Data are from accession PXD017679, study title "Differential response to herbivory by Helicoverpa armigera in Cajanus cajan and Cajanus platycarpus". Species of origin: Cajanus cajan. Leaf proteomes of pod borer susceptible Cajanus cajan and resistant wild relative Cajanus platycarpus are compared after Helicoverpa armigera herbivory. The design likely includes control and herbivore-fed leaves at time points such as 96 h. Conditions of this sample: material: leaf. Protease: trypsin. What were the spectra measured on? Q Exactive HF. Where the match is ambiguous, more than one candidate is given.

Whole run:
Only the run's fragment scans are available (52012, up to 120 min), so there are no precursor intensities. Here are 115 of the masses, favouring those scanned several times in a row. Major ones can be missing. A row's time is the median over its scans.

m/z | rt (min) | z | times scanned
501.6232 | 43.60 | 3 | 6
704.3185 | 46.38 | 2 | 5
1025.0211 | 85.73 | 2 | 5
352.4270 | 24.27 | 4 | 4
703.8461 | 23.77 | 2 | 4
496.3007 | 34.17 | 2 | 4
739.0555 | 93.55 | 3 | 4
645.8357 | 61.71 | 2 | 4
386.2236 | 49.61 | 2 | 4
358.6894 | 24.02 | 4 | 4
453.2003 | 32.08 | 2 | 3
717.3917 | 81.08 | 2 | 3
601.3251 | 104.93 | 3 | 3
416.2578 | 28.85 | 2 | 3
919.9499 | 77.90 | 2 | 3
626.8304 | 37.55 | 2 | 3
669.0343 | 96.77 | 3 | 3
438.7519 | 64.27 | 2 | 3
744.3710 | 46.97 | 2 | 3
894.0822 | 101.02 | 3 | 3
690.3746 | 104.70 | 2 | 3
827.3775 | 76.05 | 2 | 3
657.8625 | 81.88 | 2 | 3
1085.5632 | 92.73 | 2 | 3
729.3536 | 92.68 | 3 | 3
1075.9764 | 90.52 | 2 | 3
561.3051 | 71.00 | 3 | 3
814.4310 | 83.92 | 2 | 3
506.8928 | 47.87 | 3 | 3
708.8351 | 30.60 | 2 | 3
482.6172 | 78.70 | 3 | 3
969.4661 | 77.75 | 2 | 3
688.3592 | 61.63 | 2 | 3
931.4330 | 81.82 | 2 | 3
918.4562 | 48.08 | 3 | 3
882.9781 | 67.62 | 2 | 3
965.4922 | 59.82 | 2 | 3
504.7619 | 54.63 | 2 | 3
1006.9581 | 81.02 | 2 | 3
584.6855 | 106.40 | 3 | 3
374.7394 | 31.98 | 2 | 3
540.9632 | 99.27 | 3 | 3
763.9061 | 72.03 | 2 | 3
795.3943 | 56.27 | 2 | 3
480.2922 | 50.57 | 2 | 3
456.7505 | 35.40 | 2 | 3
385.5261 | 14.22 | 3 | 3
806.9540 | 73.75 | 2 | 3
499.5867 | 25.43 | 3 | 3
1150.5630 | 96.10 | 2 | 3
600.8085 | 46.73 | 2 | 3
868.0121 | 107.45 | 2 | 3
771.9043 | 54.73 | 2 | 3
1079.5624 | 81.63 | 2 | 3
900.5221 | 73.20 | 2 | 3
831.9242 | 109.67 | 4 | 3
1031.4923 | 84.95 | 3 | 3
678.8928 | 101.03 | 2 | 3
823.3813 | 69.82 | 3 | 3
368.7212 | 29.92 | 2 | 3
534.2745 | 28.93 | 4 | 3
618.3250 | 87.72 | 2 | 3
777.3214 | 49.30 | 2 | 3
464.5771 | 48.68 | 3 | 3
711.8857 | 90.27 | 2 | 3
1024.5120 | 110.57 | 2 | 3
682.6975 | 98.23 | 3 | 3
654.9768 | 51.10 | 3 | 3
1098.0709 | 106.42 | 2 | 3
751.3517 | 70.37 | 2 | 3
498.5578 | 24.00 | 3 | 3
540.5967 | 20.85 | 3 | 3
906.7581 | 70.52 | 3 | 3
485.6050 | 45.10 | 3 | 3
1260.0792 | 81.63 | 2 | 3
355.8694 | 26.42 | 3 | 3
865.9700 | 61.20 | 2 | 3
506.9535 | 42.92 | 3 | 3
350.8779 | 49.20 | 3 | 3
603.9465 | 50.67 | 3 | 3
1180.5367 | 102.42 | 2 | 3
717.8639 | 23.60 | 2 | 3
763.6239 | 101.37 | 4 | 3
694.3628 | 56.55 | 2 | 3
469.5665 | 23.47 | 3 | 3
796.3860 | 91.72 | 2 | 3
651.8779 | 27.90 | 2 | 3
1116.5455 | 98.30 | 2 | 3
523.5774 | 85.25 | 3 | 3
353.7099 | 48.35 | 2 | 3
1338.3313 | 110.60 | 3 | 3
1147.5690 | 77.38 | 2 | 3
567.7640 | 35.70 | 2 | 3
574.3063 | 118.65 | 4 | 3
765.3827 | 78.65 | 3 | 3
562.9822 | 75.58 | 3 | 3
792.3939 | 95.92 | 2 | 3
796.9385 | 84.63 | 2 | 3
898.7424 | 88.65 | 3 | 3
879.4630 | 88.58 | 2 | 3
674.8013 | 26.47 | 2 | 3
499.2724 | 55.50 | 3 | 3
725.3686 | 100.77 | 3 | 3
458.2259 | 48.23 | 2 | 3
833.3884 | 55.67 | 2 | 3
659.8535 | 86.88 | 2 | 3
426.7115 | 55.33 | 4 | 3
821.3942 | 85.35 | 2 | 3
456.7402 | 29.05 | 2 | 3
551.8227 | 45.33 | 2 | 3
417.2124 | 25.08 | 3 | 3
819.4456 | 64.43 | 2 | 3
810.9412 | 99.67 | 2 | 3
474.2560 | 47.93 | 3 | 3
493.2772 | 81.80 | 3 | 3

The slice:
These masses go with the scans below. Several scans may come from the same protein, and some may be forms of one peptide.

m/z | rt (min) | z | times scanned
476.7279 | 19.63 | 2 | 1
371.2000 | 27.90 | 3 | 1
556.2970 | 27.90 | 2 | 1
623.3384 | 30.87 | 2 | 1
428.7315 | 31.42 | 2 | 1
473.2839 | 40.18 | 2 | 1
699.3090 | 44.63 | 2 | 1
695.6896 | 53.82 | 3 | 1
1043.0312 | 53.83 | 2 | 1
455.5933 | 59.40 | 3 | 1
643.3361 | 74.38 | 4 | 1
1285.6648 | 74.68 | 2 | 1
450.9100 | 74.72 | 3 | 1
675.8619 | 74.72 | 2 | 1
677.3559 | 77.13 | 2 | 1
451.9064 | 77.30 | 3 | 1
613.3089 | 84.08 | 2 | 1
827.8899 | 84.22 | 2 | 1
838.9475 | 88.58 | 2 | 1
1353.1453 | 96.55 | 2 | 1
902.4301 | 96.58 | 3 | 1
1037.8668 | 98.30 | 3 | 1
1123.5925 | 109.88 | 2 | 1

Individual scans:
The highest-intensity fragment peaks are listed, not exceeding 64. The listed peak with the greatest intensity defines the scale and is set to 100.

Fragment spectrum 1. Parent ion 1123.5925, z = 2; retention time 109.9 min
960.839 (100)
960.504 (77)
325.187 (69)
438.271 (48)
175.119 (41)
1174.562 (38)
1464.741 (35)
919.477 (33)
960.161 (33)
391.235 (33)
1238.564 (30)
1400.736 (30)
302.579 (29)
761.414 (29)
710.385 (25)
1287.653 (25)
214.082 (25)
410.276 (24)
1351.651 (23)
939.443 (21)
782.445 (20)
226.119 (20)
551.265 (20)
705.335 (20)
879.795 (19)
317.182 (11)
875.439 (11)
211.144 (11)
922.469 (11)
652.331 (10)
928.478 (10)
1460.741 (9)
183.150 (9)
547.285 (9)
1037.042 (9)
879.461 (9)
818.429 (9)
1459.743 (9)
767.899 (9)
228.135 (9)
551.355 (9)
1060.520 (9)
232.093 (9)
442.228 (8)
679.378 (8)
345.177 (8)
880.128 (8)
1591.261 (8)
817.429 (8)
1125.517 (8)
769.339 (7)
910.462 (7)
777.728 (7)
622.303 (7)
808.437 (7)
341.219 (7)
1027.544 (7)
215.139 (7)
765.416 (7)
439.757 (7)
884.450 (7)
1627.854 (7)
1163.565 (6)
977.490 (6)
ID: SSGLPLNILINNAGIM(ox)AC(cam)PFK
Confidence: confident
Source protein: WW domain-containing oxidoreductase (KK1_007470, A0A151U691)
Explained peaks: 214.08 b3-H2O; 232.09 b3; 317.18 a4; 325.19 internal PLN; 341.22 internal LNI; 345.18 b4; 391.24 y3; 438.27 internal LPLN; 442.23 b5; 551.27 y4; 551.36 internal PLNIL; 622.30 y5; 652.33 b7-NH3; 705.34 y6-CH4SO; 765.42 b8-NH3; 769.34 y6; 782.45 b8; 818.43 y7-CH4SO; 939.44 y8; 1060.52 y10-CH4SO; 1174.56 y11-CH4SO; 1238.56 y11; 1287.65 y12-CH4SO; 1351.65 y12; 1400.74 y13-CH4SO; 1464.74 y13; 1627.85 y15-CH4SO

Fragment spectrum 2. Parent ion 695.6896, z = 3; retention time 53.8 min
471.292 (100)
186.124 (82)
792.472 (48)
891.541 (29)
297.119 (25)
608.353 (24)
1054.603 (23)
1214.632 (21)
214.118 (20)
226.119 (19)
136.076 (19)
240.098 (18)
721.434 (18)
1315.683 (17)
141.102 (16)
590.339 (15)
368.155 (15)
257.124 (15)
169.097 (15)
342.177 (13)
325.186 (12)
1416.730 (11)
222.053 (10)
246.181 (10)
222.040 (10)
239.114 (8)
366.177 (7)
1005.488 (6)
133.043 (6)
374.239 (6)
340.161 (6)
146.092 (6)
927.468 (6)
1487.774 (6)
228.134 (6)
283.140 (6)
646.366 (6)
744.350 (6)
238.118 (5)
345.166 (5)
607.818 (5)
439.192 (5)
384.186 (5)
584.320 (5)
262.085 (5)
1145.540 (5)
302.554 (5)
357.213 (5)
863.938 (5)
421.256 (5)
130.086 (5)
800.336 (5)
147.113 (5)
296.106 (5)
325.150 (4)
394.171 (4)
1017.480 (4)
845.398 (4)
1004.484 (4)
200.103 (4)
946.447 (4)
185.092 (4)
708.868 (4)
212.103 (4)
ID: NVQQGAATTC(cam)YVALHPQVK
Confidence: confident
Source protein: WW domain-containing oxidoreductase (KK1_007470, A0A151U691)
Explained peaks: 130.09 y1-NH3; 133.04 immonium C(cam); 136.08 immonium Y; 147.11 y1; 186.12 a2; 200.10 internal GAA; 214.12 b2; 226.12 internal PQ; 228.13 internal VQ; 246.18 y2; 257.12 internal QQ; 262.09 internal TC(cam); 325.15 b3-NH3; 325.19 internal PQV; 342.18 b3; 357.21 y3-NH3; 374.24 y3; 421.26 internal VALH; 471.29 y4; 607.82 y10++; 608.35 y5; 708.87 y12++; 721.43 y6; 792.47 y7; 863.94 y16-NH3++; 891.54 y8; 927.47 y17-H2O++; 1054.60 y9; 1214.63 y10; 1315.68 y11; 1416.73 y12; 1487.77 y13

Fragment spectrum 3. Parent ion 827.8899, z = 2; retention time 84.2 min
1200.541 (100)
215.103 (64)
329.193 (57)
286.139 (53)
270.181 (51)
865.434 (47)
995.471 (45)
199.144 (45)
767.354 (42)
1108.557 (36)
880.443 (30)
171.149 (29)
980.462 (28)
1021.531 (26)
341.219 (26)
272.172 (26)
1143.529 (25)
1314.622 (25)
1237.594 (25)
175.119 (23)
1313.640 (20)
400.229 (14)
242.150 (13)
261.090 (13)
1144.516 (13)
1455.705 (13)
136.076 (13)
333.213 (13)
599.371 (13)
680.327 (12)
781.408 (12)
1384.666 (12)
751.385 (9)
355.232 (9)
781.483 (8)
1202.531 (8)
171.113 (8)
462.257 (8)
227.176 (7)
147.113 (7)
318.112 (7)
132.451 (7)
ID: VDAMELDLSSMESVK isolated at M+1
Confidence: confident
Source protein: WW domain-containing oxidoreductase (KK1_007470, A0A151U691)
Explained peaks: 147.11 y1; 215.10 b2; 286.14 b3; 318.11 internal DAM; 333.21 y3; 462.26 y4; 680.33 y6; 767.35 y7; 880.44 y8; 995.47 y9; 1108.56 y10; 1237.59 y11

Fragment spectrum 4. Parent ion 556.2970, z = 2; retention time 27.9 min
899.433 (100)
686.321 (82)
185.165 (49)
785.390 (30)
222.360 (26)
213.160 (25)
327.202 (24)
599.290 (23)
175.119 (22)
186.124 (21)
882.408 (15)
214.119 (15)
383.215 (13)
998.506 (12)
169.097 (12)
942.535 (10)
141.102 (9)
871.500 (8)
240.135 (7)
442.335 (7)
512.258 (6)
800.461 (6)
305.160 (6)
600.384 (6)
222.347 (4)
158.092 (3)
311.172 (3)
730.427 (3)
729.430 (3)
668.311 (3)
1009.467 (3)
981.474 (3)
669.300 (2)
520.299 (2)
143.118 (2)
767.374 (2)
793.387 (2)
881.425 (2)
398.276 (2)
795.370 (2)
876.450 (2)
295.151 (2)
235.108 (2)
ID: IVNVSSEAHR
Confidence: confident
Source protein: WW domain-containing oxidoreductase (KK1_007470, A0A151U691)
Explained peaks: 158.09 y1-NH3; 175.12 y1; 185.17 a2; 186.12 internal VN-CO; 213.16 b2; 214.12 internal VN; 295.15 y2-NH3; 327.20 b3; 383.22 y3; 512.26 y4; 599.29 y5; 668.31 y6-H2O; 669.30 y6-NH3; 686.32 y6; 767.37 y7-H2O; 785.39 y7; 881.43 y8-H2O; 882.41 y8-NH3; 899.43 y8; 981.47 y9-NH3; 998.51 y9
Probable second peptide in the scan: APAAAESIKPR/2 at m/z 555.82, with 169.10 b2; 240.14 b3; 311.17 b4; 600.38 y5; 729.43 y6; 800.46 y7; 871.50 y8; 942.54 y9

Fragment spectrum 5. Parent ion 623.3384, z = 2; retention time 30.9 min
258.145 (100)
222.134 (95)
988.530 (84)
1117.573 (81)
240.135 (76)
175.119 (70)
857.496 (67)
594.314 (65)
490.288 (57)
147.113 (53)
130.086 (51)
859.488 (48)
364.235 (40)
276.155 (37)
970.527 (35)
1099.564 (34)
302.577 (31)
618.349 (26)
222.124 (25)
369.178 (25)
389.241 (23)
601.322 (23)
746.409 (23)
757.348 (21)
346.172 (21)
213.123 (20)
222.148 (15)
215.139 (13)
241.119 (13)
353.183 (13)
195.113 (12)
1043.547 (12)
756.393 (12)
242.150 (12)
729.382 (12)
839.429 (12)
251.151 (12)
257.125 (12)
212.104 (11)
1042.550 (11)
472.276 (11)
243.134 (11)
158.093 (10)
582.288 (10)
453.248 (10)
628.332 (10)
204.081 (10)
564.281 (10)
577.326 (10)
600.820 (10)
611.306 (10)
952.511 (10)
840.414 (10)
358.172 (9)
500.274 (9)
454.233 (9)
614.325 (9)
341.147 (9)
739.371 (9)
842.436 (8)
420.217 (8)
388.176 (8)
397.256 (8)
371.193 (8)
ID: KEELQQTIEK
Confidence: confident
Source protein: Thioredoxin (KK1_013221, A0A151TIN3)
Explained peaks: 130.09 y1-NH3; 147.11 y1; 215.14 internal TI; 240.14 b2-H2O; 241.12 b2-NH3; 242.15 internal LQ; 243.13 internal EL; 257.13 internal QQ; 258.15 b2; 276.16 y2; 353.18 internal ELQ-H2O; 358.17 internal QQT; 369.18 b3-H2O; 371.19 internal ELQ; 389.24 y3; 420.22 b7-H2O++; 472.28 y4-H2O; 490.29 y4; 500.27 b4; 601.32 y5-NH3; 611.31 b5-NH3; 614.33 prec-H2O++; 618.35 y5; 628.33 b5; 729.38 y6-NH3; 739.37 b6-NH3; 746.41 y6; 756.39 b6; 839.43 b7-H2O; 840.41 b7-NH3; 859.49 y7; 952.51 b8-H2O; 970.53 b8; 988.53 y8; 1099.56 b9; 1117.57 y9

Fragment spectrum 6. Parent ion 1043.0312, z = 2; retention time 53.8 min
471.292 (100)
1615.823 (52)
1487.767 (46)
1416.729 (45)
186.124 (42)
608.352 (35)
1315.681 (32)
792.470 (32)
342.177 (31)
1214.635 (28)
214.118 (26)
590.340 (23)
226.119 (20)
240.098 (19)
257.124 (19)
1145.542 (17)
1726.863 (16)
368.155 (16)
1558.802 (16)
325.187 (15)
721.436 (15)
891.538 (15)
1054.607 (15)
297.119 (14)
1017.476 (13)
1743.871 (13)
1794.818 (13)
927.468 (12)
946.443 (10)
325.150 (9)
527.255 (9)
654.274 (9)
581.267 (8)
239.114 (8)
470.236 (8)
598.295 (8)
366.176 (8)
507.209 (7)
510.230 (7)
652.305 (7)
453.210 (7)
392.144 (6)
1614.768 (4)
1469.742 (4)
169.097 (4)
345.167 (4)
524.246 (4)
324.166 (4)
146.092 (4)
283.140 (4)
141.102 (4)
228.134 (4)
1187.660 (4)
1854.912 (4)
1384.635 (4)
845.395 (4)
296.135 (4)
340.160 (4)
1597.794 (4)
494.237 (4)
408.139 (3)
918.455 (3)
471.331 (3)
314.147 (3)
Same neutral mass as scan 2, in a different charge state and at about the same time. Recurring here: scan 2's y6, y7, y8, y9, y10, y11, y12 and y13.
ID: NVQQGAATTC(cam)YVALHPQVK
Confidence: confident
Source protein: WW domain-containing oxidoreductase (KK1_007470, A0A151U691)
Explained peaks: 186.12 a2; 214.12 b2; 226.12 internal PQ; 228.13 internal VQ; 257.12 internal QQ; 314.15 internal QQG; 324.17 b3-H2O; 325.15 b3-NH3; 325.19 internal PQV; 342.18 b3; 453.21 b4-NH3; 470.24 b4; 471.29 y4; 510.23 b5-NH3; 527.26 b5; 581.27 b6-NH3; 598.30 b6; 608.35 y5; 652.31 b7-NH3; 721.44 y6; 792.47 y7; 891.54 y8; 927.47 y17-H2O++; 1054.61 y9; 1214.64 y10; 1315.68 y11; 1416.73 y12; 1487.77 y13; 1558.80 y14; 1614.77 b15; 1615.82 y15; 1726.86 y16-NH3; 1743.87 y16; 1854.91 y17-NH3

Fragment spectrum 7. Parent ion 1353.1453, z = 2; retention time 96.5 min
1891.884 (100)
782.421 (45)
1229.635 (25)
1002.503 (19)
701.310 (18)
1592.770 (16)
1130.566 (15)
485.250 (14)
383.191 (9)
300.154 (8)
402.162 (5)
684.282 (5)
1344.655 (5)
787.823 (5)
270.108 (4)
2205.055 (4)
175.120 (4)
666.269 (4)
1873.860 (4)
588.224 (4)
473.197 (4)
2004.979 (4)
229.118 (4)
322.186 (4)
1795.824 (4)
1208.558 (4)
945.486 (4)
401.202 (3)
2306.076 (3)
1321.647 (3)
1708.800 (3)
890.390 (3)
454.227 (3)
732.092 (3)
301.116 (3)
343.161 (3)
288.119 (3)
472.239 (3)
ID: LDATANDIPSDTFDVQGYPTVYFR
Confidence: confident
Source protein: Protein disulfide-isomerase (KK1_003181, A0A151SQ13)
Explained peaks: 175.12 y1; 229.12 b2; 270.11 internal DAT-H2O; 288.12 internal DAT; 300.15 b3; 301.12 internal AND; 322.19 y2; 343.16 internal NDI; 383.19 b4-H2O; 401.20 b4; 402.16 internal TAND; 454.23 b5-H2O; 472.24 b5; 485.25 y3; 684.28 b7-NH3; 701.31 b7; 782.42 y6; 945.49 y7; 1002.50 y8; 1130.57 y9; 1229.64 y10; 1344.66 y11; 1592.77 y13; 1873.86 y16-H2O; 1891.88 y16; 2004.98 y17

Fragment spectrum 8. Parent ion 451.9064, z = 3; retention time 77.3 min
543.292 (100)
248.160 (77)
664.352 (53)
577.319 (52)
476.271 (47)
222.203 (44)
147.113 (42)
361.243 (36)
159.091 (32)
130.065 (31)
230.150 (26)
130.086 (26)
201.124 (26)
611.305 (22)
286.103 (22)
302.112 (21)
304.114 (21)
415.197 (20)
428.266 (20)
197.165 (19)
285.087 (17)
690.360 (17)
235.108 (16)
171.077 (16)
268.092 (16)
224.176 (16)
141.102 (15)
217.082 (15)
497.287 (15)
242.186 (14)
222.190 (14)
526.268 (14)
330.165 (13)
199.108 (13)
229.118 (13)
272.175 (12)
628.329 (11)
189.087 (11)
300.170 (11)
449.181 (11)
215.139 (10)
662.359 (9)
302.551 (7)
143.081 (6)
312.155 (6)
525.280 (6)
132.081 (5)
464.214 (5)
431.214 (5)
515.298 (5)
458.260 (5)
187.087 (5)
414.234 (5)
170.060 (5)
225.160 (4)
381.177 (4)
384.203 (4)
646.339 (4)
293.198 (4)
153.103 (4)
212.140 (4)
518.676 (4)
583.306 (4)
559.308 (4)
ID: KLWDFSTDLTK
Confidence: confident
Source protein: WW domain-containing oxidoreductase (KK1_007470, A0A151U691)
Explained peaks: 130.09 y1-NH3; 147.11 y1; 159.09 immonium W; 171.08 internal ST-H2O; 189.09 internal ST; 201.12 internal DL-CO; 215.14 internal LT; 217.08 internal TD; 224.18 b2-H2O; 225.16 b2-NH3; 229.12 internal DL; 230.15 y2-H2O; 235.11 internal FS; 242.19 b2; 248.16 y2; 272.18 internal LW-CO; 286.10 internal STD-H2O; 300.17 internal LW; 302.11 internal WD; 304.11 internal STD; 312.16 internal TDL-H2O; 330.17 internal TDL; 361.24 y3; 415.20 internal LWD; 428.27 b3; 431.21 b7-NH3++; 449.18 internal WDF; 458.26 y4-H2O; 476.27 y4; 515.30 a4; 525.28 b4-H2O; 526.27 b4-NH3; 543.29 b4; 559.31 y5-H2O; 577.32 y5; 646.34 y6-H2O; 664.35 y6; 690.36 b5

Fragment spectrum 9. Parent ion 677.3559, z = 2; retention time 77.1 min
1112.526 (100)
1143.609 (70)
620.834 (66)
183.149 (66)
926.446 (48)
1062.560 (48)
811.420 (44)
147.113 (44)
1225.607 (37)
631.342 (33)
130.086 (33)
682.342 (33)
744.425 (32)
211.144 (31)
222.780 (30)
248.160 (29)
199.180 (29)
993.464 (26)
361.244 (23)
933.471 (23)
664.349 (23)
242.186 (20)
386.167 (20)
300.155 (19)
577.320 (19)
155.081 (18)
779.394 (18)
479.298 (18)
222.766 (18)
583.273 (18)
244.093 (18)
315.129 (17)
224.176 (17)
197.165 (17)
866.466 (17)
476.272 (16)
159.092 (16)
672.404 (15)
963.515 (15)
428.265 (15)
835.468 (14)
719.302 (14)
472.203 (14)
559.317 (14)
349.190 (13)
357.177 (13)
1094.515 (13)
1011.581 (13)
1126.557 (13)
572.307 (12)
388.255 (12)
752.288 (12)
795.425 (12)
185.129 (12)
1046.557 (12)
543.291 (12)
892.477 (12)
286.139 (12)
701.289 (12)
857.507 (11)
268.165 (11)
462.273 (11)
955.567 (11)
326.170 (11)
Same neutral mass as scan 8, at another charge and at about the same time. Shared peaks include that scan's b3, b4, y1, y2, y3, y4, y5 and y6.
ID: KLWDFSTDLTK
Confidence: confident
Source protein: WW domain-containing oxidoreductase (KK1_007470, A0A151U691)
Explained peaks: 130.09 y1-NH3; 147.11 y1; 159.09 immonium W; 224.18 b2-H2O; 242.19 b2; 248.16 y2; 361.24 y3; 428.27 b3; 476.27 y4; 543.29 b4; 577.32 y5; 664.35 y6; 811.42 y7; 926.45 y8; 993.46 b8; 1094.52 y9-H2O; 1112.53 y9; 1225.61 y10
Probable second peptide in the scan: LPPIDEQVIAMK/2 at m/z 677.38, with 211.14 b2; 349.19 y3; 462.27 y4; 892.48 b8; 933.47 y8; 1046.56 y9; 1143.61 y10

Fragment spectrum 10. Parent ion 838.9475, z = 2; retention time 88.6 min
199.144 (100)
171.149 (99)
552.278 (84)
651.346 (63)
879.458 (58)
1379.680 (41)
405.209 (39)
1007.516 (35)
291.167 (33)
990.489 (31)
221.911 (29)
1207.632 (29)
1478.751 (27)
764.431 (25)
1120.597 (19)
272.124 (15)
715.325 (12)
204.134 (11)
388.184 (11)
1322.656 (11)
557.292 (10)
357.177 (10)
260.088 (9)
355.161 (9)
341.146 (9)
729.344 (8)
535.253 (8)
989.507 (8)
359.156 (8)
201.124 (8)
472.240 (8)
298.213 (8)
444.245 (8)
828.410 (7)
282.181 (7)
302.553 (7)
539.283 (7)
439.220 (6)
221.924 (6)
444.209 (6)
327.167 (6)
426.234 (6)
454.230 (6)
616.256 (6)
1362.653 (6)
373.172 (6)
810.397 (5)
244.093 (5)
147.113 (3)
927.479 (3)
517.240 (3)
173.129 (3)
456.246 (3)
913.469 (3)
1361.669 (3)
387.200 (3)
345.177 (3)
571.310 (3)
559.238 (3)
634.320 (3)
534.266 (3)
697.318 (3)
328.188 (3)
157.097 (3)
ID: VVVGDSLQDIVFNSGK
Confidence: confident
Source protein: Protein disulfide-isomerase (KK1_003181, A0A151SQ13)
Explained peaks: 147.11 y1; 157.10 internal VG; 171.15 a2; 173.13 internal SL-CO; 199.14 b2; 201.12 internal SL; 204.13 y2; 244.09 internal QD; 260.09 internal GDS; 272.12 internal VGD; 291.17 y3; 298.21 b3; 328.19 internal DIV; 357.18 internal LQD; 359.16 internal VGDS; 373.17 internal GDSL; 387.20 y4-H2O; 388.18 y4-NH3; 405.21 y4; 444.21 internal DSLQ; 456.25 internal QDIV; 534.27 y5-H2O; 535.25 y5-NH3; 539.28 b6-H2O; 552.28 y5; 557.29 b6; 634.32 y6-NH3; 651.35 y6; 764.43 y7; 879.46 y8; 913.47 b9; 989.51 y9-H2O; 990.49 y9-NH3; 1007.52 y9; 1120.60 y10; 1207.63 y11; 1322.66 y12; 1361.67 y13-H2O; 1362.65 y13-NH3; 1379.68 y13; 1478.75 y14

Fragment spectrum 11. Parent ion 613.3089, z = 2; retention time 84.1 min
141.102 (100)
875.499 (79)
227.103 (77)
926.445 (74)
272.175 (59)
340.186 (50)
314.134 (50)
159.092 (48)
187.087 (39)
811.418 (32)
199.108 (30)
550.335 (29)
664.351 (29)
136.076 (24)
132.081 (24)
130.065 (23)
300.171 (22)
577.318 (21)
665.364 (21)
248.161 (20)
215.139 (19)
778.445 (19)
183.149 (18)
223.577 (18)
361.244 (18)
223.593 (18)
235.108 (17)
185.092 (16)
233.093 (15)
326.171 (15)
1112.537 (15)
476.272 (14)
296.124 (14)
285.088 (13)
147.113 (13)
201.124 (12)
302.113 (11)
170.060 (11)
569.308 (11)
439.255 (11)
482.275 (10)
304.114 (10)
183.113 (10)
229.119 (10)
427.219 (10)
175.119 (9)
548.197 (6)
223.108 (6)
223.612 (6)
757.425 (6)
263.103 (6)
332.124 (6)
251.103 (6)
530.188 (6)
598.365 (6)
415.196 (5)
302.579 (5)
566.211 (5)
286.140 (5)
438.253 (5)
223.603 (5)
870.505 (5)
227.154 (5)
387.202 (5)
Against scan 9, this peptide measures about 128.09 Da lighter. Recurring here: scan 9's y2, y3, y4, y5, y6, y7, y8 and y9. Shifted by that mass: scan 9's b3 to 300.17 (b2 here), b4 to 415.20 (b3 here).
ID: LWDFSTDLTK
Confidence: confident
Source protein: WW domain-containing oxidoreductase (KK1_007470, A0A151U691)
Explained peaks: 147.11 y1; 159.09 immonium W; 248.16 y2; 272.18 a2; 300.17 b2; 304.11 internal STD; 361.24 y3; 387.20 a3; 415.20 b3; 476.27 y4; 577.32 y5; 664.35 y6; 811.42 y7; 926.45 y8; 1112.54 y9
Probable second peptide in the scan: YSVPLDLVYR/2 at m/z 612.83, with 175.12 y1; 251.10 b2; 550.34 y4; 665.36 y5; 778.45 y6; 875.50 y7

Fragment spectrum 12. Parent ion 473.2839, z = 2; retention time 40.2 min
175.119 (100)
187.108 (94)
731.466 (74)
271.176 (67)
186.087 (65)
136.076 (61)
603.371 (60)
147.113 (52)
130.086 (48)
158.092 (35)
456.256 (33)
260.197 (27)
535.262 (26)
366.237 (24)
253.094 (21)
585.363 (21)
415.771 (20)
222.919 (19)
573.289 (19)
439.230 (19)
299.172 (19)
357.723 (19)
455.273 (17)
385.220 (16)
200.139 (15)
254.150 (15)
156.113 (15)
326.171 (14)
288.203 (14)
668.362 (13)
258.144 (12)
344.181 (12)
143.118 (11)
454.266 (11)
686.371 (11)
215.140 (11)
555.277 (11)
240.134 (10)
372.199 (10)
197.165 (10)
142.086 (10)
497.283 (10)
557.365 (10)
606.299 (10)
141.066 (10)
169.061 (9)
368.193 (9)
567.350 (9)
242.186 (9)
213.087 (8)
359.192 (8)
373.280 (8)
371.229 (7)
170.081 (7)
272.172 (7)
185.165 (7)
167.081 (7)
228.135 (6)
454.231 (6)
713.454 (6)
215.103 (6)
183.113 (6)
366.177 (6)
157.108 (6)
ID: DVKETILK
Confidence: fairly confident
Source protein: WW domain-containing oxidoreductase (KK1_007470, A0A151U691)
Explained peaks: 130.09 y1-NH3; 147.11 y1; 187.11 a2; 215.10 b2; 242.19 y2-H2O; 260.20 y2; 326.17 b3-NH3; 344.18 internal ETI; 357.72 y6-NH3++; 359.19 internal KET; 366.24 y6++; 373.28 y3; 415.77 y7++; 454.23 b4-H2O; 555.28 b5-H2O; 573.29 b5; 585.36 y5-H2O; 603.37 y5; 668.36 b6-H2O; 686.37 b6; 713.45 y6-H2O; 731.47 y6

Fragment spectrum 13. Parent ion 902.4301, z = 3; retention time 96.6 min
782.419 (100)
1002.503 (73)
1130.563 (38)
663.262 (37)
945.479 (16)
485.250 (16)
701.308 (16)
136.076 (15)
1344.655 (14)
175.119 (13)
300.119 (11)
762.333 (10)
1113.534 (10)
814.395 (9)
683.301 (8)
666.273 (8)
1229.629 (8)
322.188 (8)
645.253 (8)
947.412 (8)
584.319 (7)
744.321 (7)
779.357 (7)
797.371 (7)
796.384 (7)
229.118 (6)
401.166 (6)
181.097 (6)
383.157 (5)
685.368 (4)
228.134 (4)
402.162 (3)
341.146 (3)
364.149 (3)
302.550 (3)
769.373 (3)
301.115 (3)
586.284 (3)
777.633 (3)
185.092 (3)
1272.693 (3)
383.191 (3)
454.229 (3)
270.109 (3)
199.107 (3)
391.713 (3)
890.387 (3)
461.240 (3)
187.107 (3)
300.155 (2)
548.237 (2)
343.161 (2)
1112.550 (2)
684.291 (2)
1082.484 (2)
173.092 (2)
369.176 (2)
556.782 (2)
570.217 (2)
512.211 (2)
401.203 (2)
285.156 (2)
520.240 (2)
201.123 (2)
The same neutral mass as scan 7, in a different charge state and at about the same time. Recurring here: scan 7's y2, y3, y6, y7, y8, y9, y10 and y11.
ID: LDATANDIPSDTFDVQGYPTVYFR
Confidence: confident
Source protein: Protein disulfide-isomerase (KK1_003181, A0A151SQ13)
Explained peaks: 136.08 immonium Y; 173.09 internal AT; 175.12 y1; 181.10 internal PT-H2O; 185.09 internal PS; 199.11 internal PT; 201.12 a2; 228.13 internal VQ; 229.12 b2; 285.16 internal VQG; 300.12 internal PSD; 300.16 b3; 301.12 internal AND; 322.19 y2; 343.16 internal NDI; 364.15 internal DTF; 383.19 b4-H2O; 391.71 y6++; 401.17 internal PSDT; 401.20 b4; 402.16 internal TAND; 454.23 b5-H2O; 461.24 internal YPTV; 485.25 y3; 548.24 internal PSDTF; 556.78 y9-H2O++; 584.32 y4; 586.28 b6; 663.26 internal PSDTFD; 683.30 b7-H2O; 685.37 y5; 701.31 b7; 782.42 y6; 796.38 b8-H2O; 797.37 b8-NH3; 814.40 b8; 945.48 y7; 1002.50 y8; 1112.55 y9-H2O; 1113.53 y9-NH3; 1130.56 y9; 1229.63 y10; 1344.66 y11

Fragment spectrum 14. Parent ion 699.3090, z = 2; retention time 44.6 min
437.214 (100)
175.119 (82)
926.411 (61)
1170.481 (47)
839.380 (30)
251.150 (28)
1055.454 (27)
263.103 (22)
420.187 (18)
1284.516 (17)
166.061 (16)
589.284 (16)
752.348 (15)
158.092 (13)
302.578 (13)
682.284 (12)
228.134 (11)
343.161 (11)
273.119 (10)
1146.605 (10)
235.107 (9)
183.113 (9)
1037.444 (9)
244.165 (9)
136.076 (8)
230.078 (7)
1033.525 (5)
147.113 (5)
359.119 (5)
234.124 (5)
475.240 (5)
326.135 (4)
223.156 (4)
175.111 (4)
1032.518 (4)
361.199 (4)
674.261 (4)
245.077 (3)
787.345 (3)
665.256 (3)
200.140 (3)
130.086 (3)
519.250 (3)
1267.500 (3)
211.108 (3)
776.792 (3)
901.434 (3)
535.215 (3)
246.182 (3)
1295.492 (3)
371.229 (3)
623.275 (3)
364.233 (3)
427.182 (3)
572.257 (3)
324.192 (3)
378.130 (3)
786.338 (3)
ID: INDESSYNNWR
Confidence: confident
Source protein: WW domain-containing oxidoreductase (KK1_007470, A0A151U691)
Explained peaks: 136.08 immonium Y; 158.09 y1-NH3; 175.12 y1; 200.14 a2; 211.11 b2-NH3; 228.13 b2; 230.08 internal ND; 245.08 internal DE; 326.14 b3-NH3; 343.16 b3; 359.12 internal NDE; 361.20 y2; 475.24 y3; 572.26 y4-NH3; 589.28 y4; 752.35 y5; 839.38 y6; 926.41 y7; 1037.44 y8-H2O; 1055.45 y8; 1170.48 y9; 1267.50 y10-NH3; 1284.52 y10

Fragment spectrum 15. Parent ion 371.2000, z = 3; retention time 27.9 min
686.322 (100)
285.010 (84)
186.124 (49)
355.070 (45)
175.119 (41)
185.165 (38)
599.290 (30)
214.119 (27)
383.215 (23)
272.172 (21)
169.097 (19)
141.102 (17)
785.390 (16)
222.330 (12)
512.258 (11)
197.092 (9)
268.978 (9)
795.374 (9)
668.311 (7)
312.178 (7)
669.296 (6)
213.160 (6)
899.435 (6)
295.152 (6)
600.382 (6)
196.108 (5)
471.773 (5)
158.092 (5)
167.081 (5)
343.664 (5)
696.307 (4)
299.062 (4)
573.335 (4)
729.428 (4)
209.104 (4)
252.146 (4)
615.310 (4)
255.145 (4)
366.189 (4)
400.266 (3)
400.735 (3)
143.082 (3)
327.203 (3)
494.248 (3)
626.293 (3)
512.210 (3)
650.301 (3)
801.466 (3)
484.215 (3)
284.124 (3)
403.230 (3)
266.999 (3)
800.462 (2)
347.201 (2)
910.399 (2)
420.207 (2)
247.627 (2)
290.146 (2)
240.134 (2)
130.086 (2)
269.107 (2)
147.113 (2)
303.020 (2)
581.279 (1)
The same neutral mass as scan 4, at another charge and at about the same time. Recurring here: scan 4's b3, y1, y3, y4, y5, y6, y7 and y8.
ID: IVNVSSEAHR
Confidence: confident
Source protein: WW domain-containing oxidoreductase (KK1_007470, A0A151U691)
Explained peaks: 158.09 y1-NH3; 175.12 y1; 185.17 a2; 186.12 internal VN-CO; 209.10 internal AH; 213.16 b2; 214.12 internal VN; 247.63 y4-H2O++; 295.15 y2-NH3; 312.18 y2; 327.20 b3; 343.66 y6++; 366.19 y3-NH3; 383.22 y3; 494.25 y4-H2O; 512.26 y4; 581.28 y5-H2O; 599.29 y5; 668.31 y6-H2O; 669.30 y6-NH3; 686.32 y6; 785.39 y7; 899.44 y8

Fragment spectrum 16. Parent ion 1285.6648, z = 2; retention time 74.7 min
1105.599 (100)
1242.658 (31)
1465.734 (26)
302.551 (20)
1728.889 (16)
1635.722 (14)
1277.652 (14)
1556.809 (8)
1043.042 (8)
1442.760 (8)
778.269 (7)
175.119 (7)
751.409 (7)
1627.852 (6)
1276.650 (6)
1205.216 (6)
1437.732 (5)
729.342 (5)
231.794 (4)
ID: LKEDGADITANSLHPGTVTTNLFR
Confidence: fairly confident
Source protein: WW domain-containing oxidoreductase (KK1_007470, A0A151U691)
Explained peaks: 175.12 y1; 729.34 b7; 751.41 y6; 1043.04 y20++; 1105.60 y10; 1242.66 y11; 1276.65 prec-H2O++; 1437.73 a14; 1442.76 y13; 1465.73 b14; 1556.81 y14; 1627.85 y15; 1728.89 y16

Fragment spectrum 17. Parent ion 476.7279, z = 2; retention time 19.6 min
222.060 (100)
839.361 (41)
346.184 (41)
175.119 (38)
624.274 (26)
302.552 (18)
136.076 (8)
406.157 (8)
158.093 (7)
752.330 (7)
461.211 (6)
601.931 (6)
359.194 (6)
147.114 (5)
ID: ISQYDGNR
Confidence: confident
Source protein: Protein disulfide-isomerase (KK1_003181, A0A151SQ13)
Explained peaks: 136.08 immonium Y; 158.09 y1-NH3; 175.12 y1; 346.18 y3; 461.21 y4; 624.27 y5; 752.33 y6; 839.36 y7

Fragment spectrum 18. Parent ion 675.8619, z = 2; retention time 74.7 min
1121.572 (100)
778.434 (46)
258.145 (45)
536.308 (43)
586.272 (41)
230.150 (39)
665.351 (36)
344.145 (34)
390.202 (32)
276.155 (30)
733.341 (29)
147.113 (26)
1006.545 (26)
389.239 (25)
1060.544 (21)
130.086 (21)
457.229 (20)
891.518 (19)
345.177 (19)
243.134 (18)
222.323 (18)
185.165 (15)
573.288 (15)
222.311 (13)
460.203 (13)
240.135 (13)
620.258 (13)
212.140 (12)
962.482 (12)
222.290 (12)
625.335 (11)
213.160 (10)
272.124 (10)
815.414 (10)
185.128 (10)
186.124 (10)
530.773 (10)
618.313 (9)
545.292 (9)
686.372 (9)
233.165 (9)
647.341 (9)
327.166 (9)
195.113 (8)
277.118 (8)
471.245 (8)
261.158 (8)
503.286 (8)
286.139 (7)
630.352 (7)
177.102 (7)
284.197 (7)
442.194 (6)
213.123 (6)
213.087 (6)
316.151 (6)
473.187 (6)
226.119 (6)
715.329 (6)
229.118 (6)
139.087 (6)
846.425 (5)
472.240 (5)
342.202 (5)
ID: TKDDIIEFIEK
Confidence: confident
Source protein: Protein disulfide-isomerase (KK1_003181, A0A151SQ13)
Explained peaks: 130.09 y1-NH3; 147.11 y1; 212.14 b2-H2O; 213.12 b2-NH3; 229.12 internal DI; 230.15 b2; 233.17 internal FI-CO; 243.13 internal IE; 258.15 y2-H2O; 261.16 internal FI; 276.16 y2; 277.12 internal EF; 327.17 b3-H2O; 342.20 internal DII; 344.15 internal DDI; 345.18 b3; 389.24 y3; 390.20 internal IEF; 442.19 b4-H2O; 457.23 internal DDII; 460.20 b4; 471.25 internal DIIE; 472.24 internal KDDI; 503.29 internal IIEF; 536.31 y4; 545.29 a5; 573.29 b5; 625.34 y10++; 647.34 y5-H2O; 665.35 y5; 686.37 b6; 778.43 y6; 815.41 b7; 891.52 y7; 962.48 b8; 1006.55 y8; 1121.57 y9

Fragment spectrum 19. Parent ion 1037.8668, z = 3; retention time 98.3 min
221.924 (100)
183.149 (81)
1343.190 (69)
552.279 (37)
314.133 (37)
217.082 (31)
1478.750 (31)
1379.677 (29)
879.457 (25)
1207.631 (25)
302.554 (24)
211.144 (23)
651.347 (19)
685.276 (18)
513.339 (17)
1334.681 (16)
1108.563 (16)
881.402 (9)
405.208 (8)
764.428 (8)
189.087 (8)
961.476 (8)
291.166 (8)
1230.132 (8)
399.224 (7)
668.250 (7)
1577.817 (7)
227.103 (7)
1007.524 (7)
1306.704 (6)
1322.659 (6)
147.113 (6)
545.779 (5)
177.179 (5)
Against scan 10, the neutral mass is about 1434.70 Da heavier. Shared peaks include scan 10's y6, y7, y8, y9, y11, y12, y13 and y14.
ID: SEPIPETNNEPVKVVVGDSLQDIVFNSGK
Confidence: confident
Source protein: Protein disulfide-isomerase (KK1_003181, A0A151SQ13)
Explained peaks: 147.11 y1; 183.15 internal PI-CO; 189.09 a2; 211.14 internal PI; 217.08 b2; 227.10 internal EP; 291.17 y3; 314.13 b3; 405.21 y4; 552.28 y5; 651.35 y6; 685.28 internal PETNNE; 764.43 y7; 879.46 y8; 1007.52 y9; 1108.56 b21-NH3++; 1207.63 y11; 1230.13 y23++; 1322.66 y12; 1334.68 y25-NH3++; 1343.19 y25++; 1379.68 y13; 1478.75 y14; 1577.82 y15

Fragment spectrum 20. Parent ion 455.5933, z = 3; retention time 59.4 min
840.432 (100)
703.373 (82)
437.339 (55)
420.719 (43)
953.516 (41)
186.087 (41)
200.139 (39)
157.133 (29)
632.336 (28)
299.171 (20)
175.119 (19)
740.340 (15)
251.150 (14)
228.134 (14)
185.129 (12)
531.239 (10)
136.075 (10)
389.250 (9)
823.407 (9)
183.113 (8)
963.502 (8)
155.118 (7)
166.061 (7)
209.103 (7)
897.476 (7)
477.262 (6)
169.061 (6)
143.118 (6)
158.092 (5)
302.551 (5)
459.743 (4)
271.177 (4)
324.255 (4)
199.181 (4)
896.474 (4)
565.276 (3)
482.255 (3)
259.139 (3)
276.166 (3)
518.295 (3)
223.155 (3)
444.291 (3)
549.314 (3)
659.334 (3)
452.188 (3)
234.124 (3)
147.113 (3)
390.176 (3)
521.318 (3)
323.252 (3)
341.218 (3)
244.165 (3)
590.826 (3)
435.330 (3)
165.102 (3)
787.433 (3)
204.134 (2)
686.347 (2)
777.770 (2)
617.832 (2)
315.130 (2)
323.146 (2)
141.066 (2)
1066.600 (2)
ID: LANILHANELTR
Confidence: confident
Source protein: WW domain-containing oxidoreductase (KK1_007470, A0A151U691)
Explained peaks: 157.13 a2; 158.09 y1-NH3; 175.12 y1; 185.13 b2; 186.09 internal AN; 200.14 internal NI-CO; 209.10 internal HA; 223.16 internal LH-CO; 228.13 internal NI; 251.15 internal LH; 259.14 y2-NH3; 271.18 a3; 276.17 y2; 299.17 b3; 315.13 internal ANE; 323.15 internal HAN; 341.22 internal NIL; 389.25 y3; 420.72 y7++; 452.19 internal HANE; 477.26 y8++; 518.30 y4; 590.83 y10++; 617.83 y11-NH3++; 632.34 y5; 686.35 y6-NH3; 703.37 y6; 823.41 y7-NH3; 840.43 y7; 953.52 y8; 1066.60 y9

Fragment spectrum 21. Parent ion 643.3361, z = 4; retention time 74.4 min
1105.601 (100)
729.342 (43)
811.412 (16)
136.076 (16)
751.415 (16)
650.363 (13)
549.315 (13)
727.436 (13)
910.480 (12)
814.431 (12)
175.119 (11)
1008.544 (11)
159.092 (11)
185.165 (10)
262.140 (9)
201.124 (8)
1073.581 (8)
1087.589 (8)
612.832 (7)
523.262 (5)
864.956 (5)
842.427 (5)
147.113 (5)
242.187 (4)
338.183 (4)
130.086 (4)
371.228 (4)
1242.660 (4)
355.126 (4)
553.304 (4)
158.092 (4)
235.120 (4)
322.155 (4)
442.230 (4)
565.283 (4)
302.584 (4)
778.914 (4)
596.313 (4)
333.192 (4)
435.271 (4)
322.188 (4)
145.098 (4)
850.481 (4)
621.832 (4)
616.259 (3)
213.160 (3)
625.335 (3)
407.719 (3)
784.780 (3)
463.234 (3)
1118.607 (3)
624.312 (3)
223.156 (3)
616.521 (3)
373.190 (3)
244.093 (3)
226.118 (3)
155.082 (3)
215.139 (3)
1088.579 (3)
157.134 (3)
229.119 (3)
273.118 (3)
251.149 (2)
Same neutral mass as scan 16, in a different charge state and at about the same time. Recurring here: scan 16's b7, y1, y6, y10 and y11.
ID: LKEDGADITANSLHPGTVTTNLFR
Confidence: confident
Source protein: WW domain-containing oxidoreductase (KK1_007470, A0A151U691)
Explained peaks: 155.08 internal PG; 158.09 y1-NH3; 175.12 y1; 201.12 internal SL; 215.14 internal IT; 223.16 internal LH-CO; 229.12 internal DI; 235.12 b4-NH3++; 242.19 b2; 244.09 internal DGA; 251.15 internal LH; 273.12 internal ANS; 322.19 y2; 338.18 internal SLH; 371.23 b3; 435.27 y3; 463.23 b9-H2O++; 549.32 y4; 553.30 y10++; 612.83 y11-H2O++; 621.83 y11++; 650.36 y5; 729.34 b7; 751.42 y6; 778.91 y14++; 814.43 y15++; 842.43 b8; 850.48 y7; 864.96 y16++; 1008.54 y9; 1087.59 y10-H2O; 1088.58 y10-NH3; 1105.60 y10; 1242.66 y11

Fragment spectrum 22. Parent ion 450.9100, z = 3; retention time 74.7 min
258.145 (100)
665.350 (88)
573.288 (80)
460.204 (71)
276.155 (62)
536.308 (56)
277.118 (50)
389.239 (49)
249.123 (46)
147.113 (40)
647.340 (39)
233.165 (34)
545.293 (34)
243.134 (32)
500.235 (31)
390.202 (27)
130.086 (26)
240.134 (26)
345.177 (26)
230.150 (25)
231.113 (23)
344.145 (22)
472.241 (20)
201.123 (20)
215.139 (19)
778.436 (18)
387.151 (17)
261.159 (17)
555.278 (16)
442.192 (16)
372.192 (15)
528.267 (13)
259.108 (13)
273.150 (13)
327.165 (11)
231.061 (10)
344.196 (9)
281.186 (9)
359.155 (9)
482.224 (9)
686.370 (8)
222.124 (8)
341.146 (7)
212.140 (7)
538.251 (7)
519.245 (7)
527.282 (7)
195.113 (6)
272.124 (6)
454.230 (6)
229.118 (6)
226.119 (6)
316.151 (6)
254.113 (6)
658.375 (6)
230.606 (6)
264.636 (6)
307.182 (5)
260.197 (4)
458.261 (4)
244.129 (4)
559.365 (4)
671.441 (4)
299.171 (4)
The same neutral mass as scan 18, at another charge and at about the same time. The peaks in common include that scan's b5, b6, y1, y2, y3, y4, y5 and y6.
ID: TKDDIIEFIEK
Confidence: confident
Source protein: Protein disulfide-isomerase (KK1_003181, A0A151SQ13)
Explained peaks: 130.09 y1-NH3; 147.11 y1; 201.12 internal DI-CO; 212.14 b2-H2O; 215.14 internal IE-CO; 229.12 internal DI; 230.15 b2; 230.61 b4++; 231.06 internal DD; 233.17 internal FI-CO; 243.13 internal IE; 244.13 internal KD; 249.12 internal EF-CO; 258.15 y2-H2O; 259.11 internal EF-H2O; 261.16 internal FI; 276.16 y2; 277.12 internal EF; 327.17 b3-H2O; 344.15 internal DDI; 345.18 b3; 359.16 internal KDD; 372.19 internal IEF-H2O; 389.24 y3; 390.20 internal IEF; 442.19 b4-H2O; 460.20 b4; 472.24 internal KDDI; 519.25 internal EFIE; 536.31 y4; 545.29 a5; 555.28 b5-H2O; 573.29 b5; 647.34 y5-H2O; 658.38 a6; 665.35 y5; 686.37 b6; 778.44 y6

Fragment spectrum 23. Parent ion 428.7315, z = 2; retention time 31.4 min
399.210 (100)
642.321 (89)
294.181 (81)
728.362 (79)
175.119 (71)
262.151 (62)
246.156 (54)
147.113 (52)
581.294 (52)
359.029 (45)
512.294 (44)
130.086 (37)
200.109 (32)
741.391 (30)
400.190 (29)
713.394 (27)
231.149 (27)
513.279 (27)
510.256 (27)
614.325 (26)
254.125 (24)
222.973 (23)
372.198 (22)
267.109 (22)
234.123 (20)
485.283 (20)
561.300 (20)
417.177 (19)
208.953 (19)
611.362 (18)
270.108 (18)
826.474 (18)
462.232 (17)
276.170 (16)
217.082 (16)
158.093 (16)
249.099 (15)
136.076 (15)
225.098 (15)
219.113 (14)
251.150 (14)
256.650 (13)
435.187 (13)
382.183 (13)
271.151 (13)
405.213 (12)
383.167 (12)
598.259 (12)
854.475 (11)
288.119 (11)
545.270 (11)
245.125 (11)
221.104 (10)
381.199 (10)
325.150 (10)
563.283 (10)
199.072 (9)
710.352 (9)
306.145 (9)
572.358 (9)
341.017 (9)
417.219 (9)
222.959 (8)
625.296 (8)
ID: KFASEFK
Confidence: confident
Source protein: WW domain-containing oxidoreductase (KK1_007470, A0A151U691)
Explained peaks: 130.09 y1-NH3; 147.11 y1; 270.11 internal ASE-H2O; 276.17 b2; 288.12 internal ASE; 294.18 y2; 306.15 internal FAS; 405.21 y3-H2O; 435.19 internal FASE; 510.26 y4; 545.27 b5-H2O; 563.28 b5; 581.29 y5; 710.35 b6; 728.36 y6

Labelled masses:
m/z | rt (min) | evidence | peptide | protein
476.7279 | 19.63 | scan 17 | ISQYDGNR | Protein disulfide-isomerase (A0A151SQ13)
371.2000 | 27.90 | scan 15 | IVNVSSEAHR | WW domain-containing oxidoreductase (A0A151U691)
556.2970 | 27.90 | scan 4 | IVNVSSEAHR | WW domain-containing oxidoreductase (A0A151U691)
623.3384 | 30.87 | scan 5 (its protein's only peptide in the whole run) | KEELQQTIEK | Thioredoxin (A0A151TIN3) (rests on one peptide)
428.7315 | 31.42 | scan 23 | KFASEFK | WW domain-containing oxidoreductase (A0A151U691)
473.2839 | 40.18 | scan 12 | DVKETILK | WW domain-containing oxidoreductase (A0A151U691)
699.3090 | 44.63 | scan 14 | INDESSYNNWR | WW domain-containing oxidoreductase (A0A151U691)
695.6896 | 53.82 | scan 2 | NVQQGAATTC(cam)YVALHPQVK | WW domain-containing oxidoreductase (A0A151U691)
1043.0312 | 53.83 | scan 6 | NVQQGAATTC(cam)YVALHPQVK | WW domain-containing oxidoreductase (A0A151U691)
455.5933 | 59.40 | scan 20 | LANILHANELTR | WW domain-containing oxidoreductase (A0A151U691)
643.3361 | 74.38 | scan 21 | LKEDGADITANSLHPGTVTTNLFR | WW domain-containing oxidoreductase (A0A151U691)
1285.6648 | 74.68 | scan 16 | LKEDGADITANSLHPGTVTTNLFR | WW domain-containing oxidoreductase (A0A151U691)
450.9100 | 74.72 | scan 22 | TKDDIIEFIEK | Protein disulfide-isomerase (A0A151SQ13)
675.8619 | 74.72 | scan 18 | TKDDIIEFIEK | Protein disulfide-isomerase (A0A151SQ13)
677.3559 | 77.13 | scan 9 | KLWDFSTDLTK | WW domain-containing oxidoreductase (A0A151U691)
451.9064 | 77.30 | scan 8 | KLWDFSTDLTK | WW domain-containing oxidoreductase (A0A151U691)
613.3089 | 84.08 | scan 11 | LWDFSTDLTK | WW domain-containing oxidoreductase (A0A151U691)
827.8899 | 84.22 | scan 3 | VDAMELDLSSMESVK isolated at M+1 | WW domain-containing oxidoreductase (A0A151U691)
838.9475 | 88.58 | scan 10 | VVVGDSLQDIVFNSGK | Protein disulfide-isomerase (A0A151SQ13)
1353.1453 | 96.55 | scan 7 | LDATANDIPSDTFDVQGYPTVYFR | Protein disulfide-isomerase (A0A151SQ13)
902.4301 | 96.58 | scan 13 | LDATANDIPSDTFDVQGYPTVYFR | Protein disulfide-isomerase (A0A151SQ13)
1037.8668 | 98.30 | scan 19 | SEPIPETNNEPVKVVVGDSLQDIVFNSGK | Protein disulfide-isomerase (A0A151SQ13)
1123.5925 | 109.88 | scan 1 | SSGLPLNILINNAGIM(ox)AC(cam)PFK | WW domain-containing oxidoreductase (A0A151U691)

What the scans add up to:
- Scans 1, 2, 3, 4, 6, 8, 9, 11, 12, 14, 15, 16, 20, 21 and 23: 11 peptides of WW domain-containing oxidoreductase (KK1_007470, A0A151U691). These scans cover residues 68-75, 82-124, 165-174, 186-196, 203-214, 216-239, 258-276 and 303-313 of its 313 residues.
- Scans 7, 10, 13, 17, 18, 19 and 22: 5 peptides of Protein disulfide-isomerase (KK1_003181, A0A151SQ13). These scans cover residues 381-409, 448-471 and 477-495 of its 520 residues.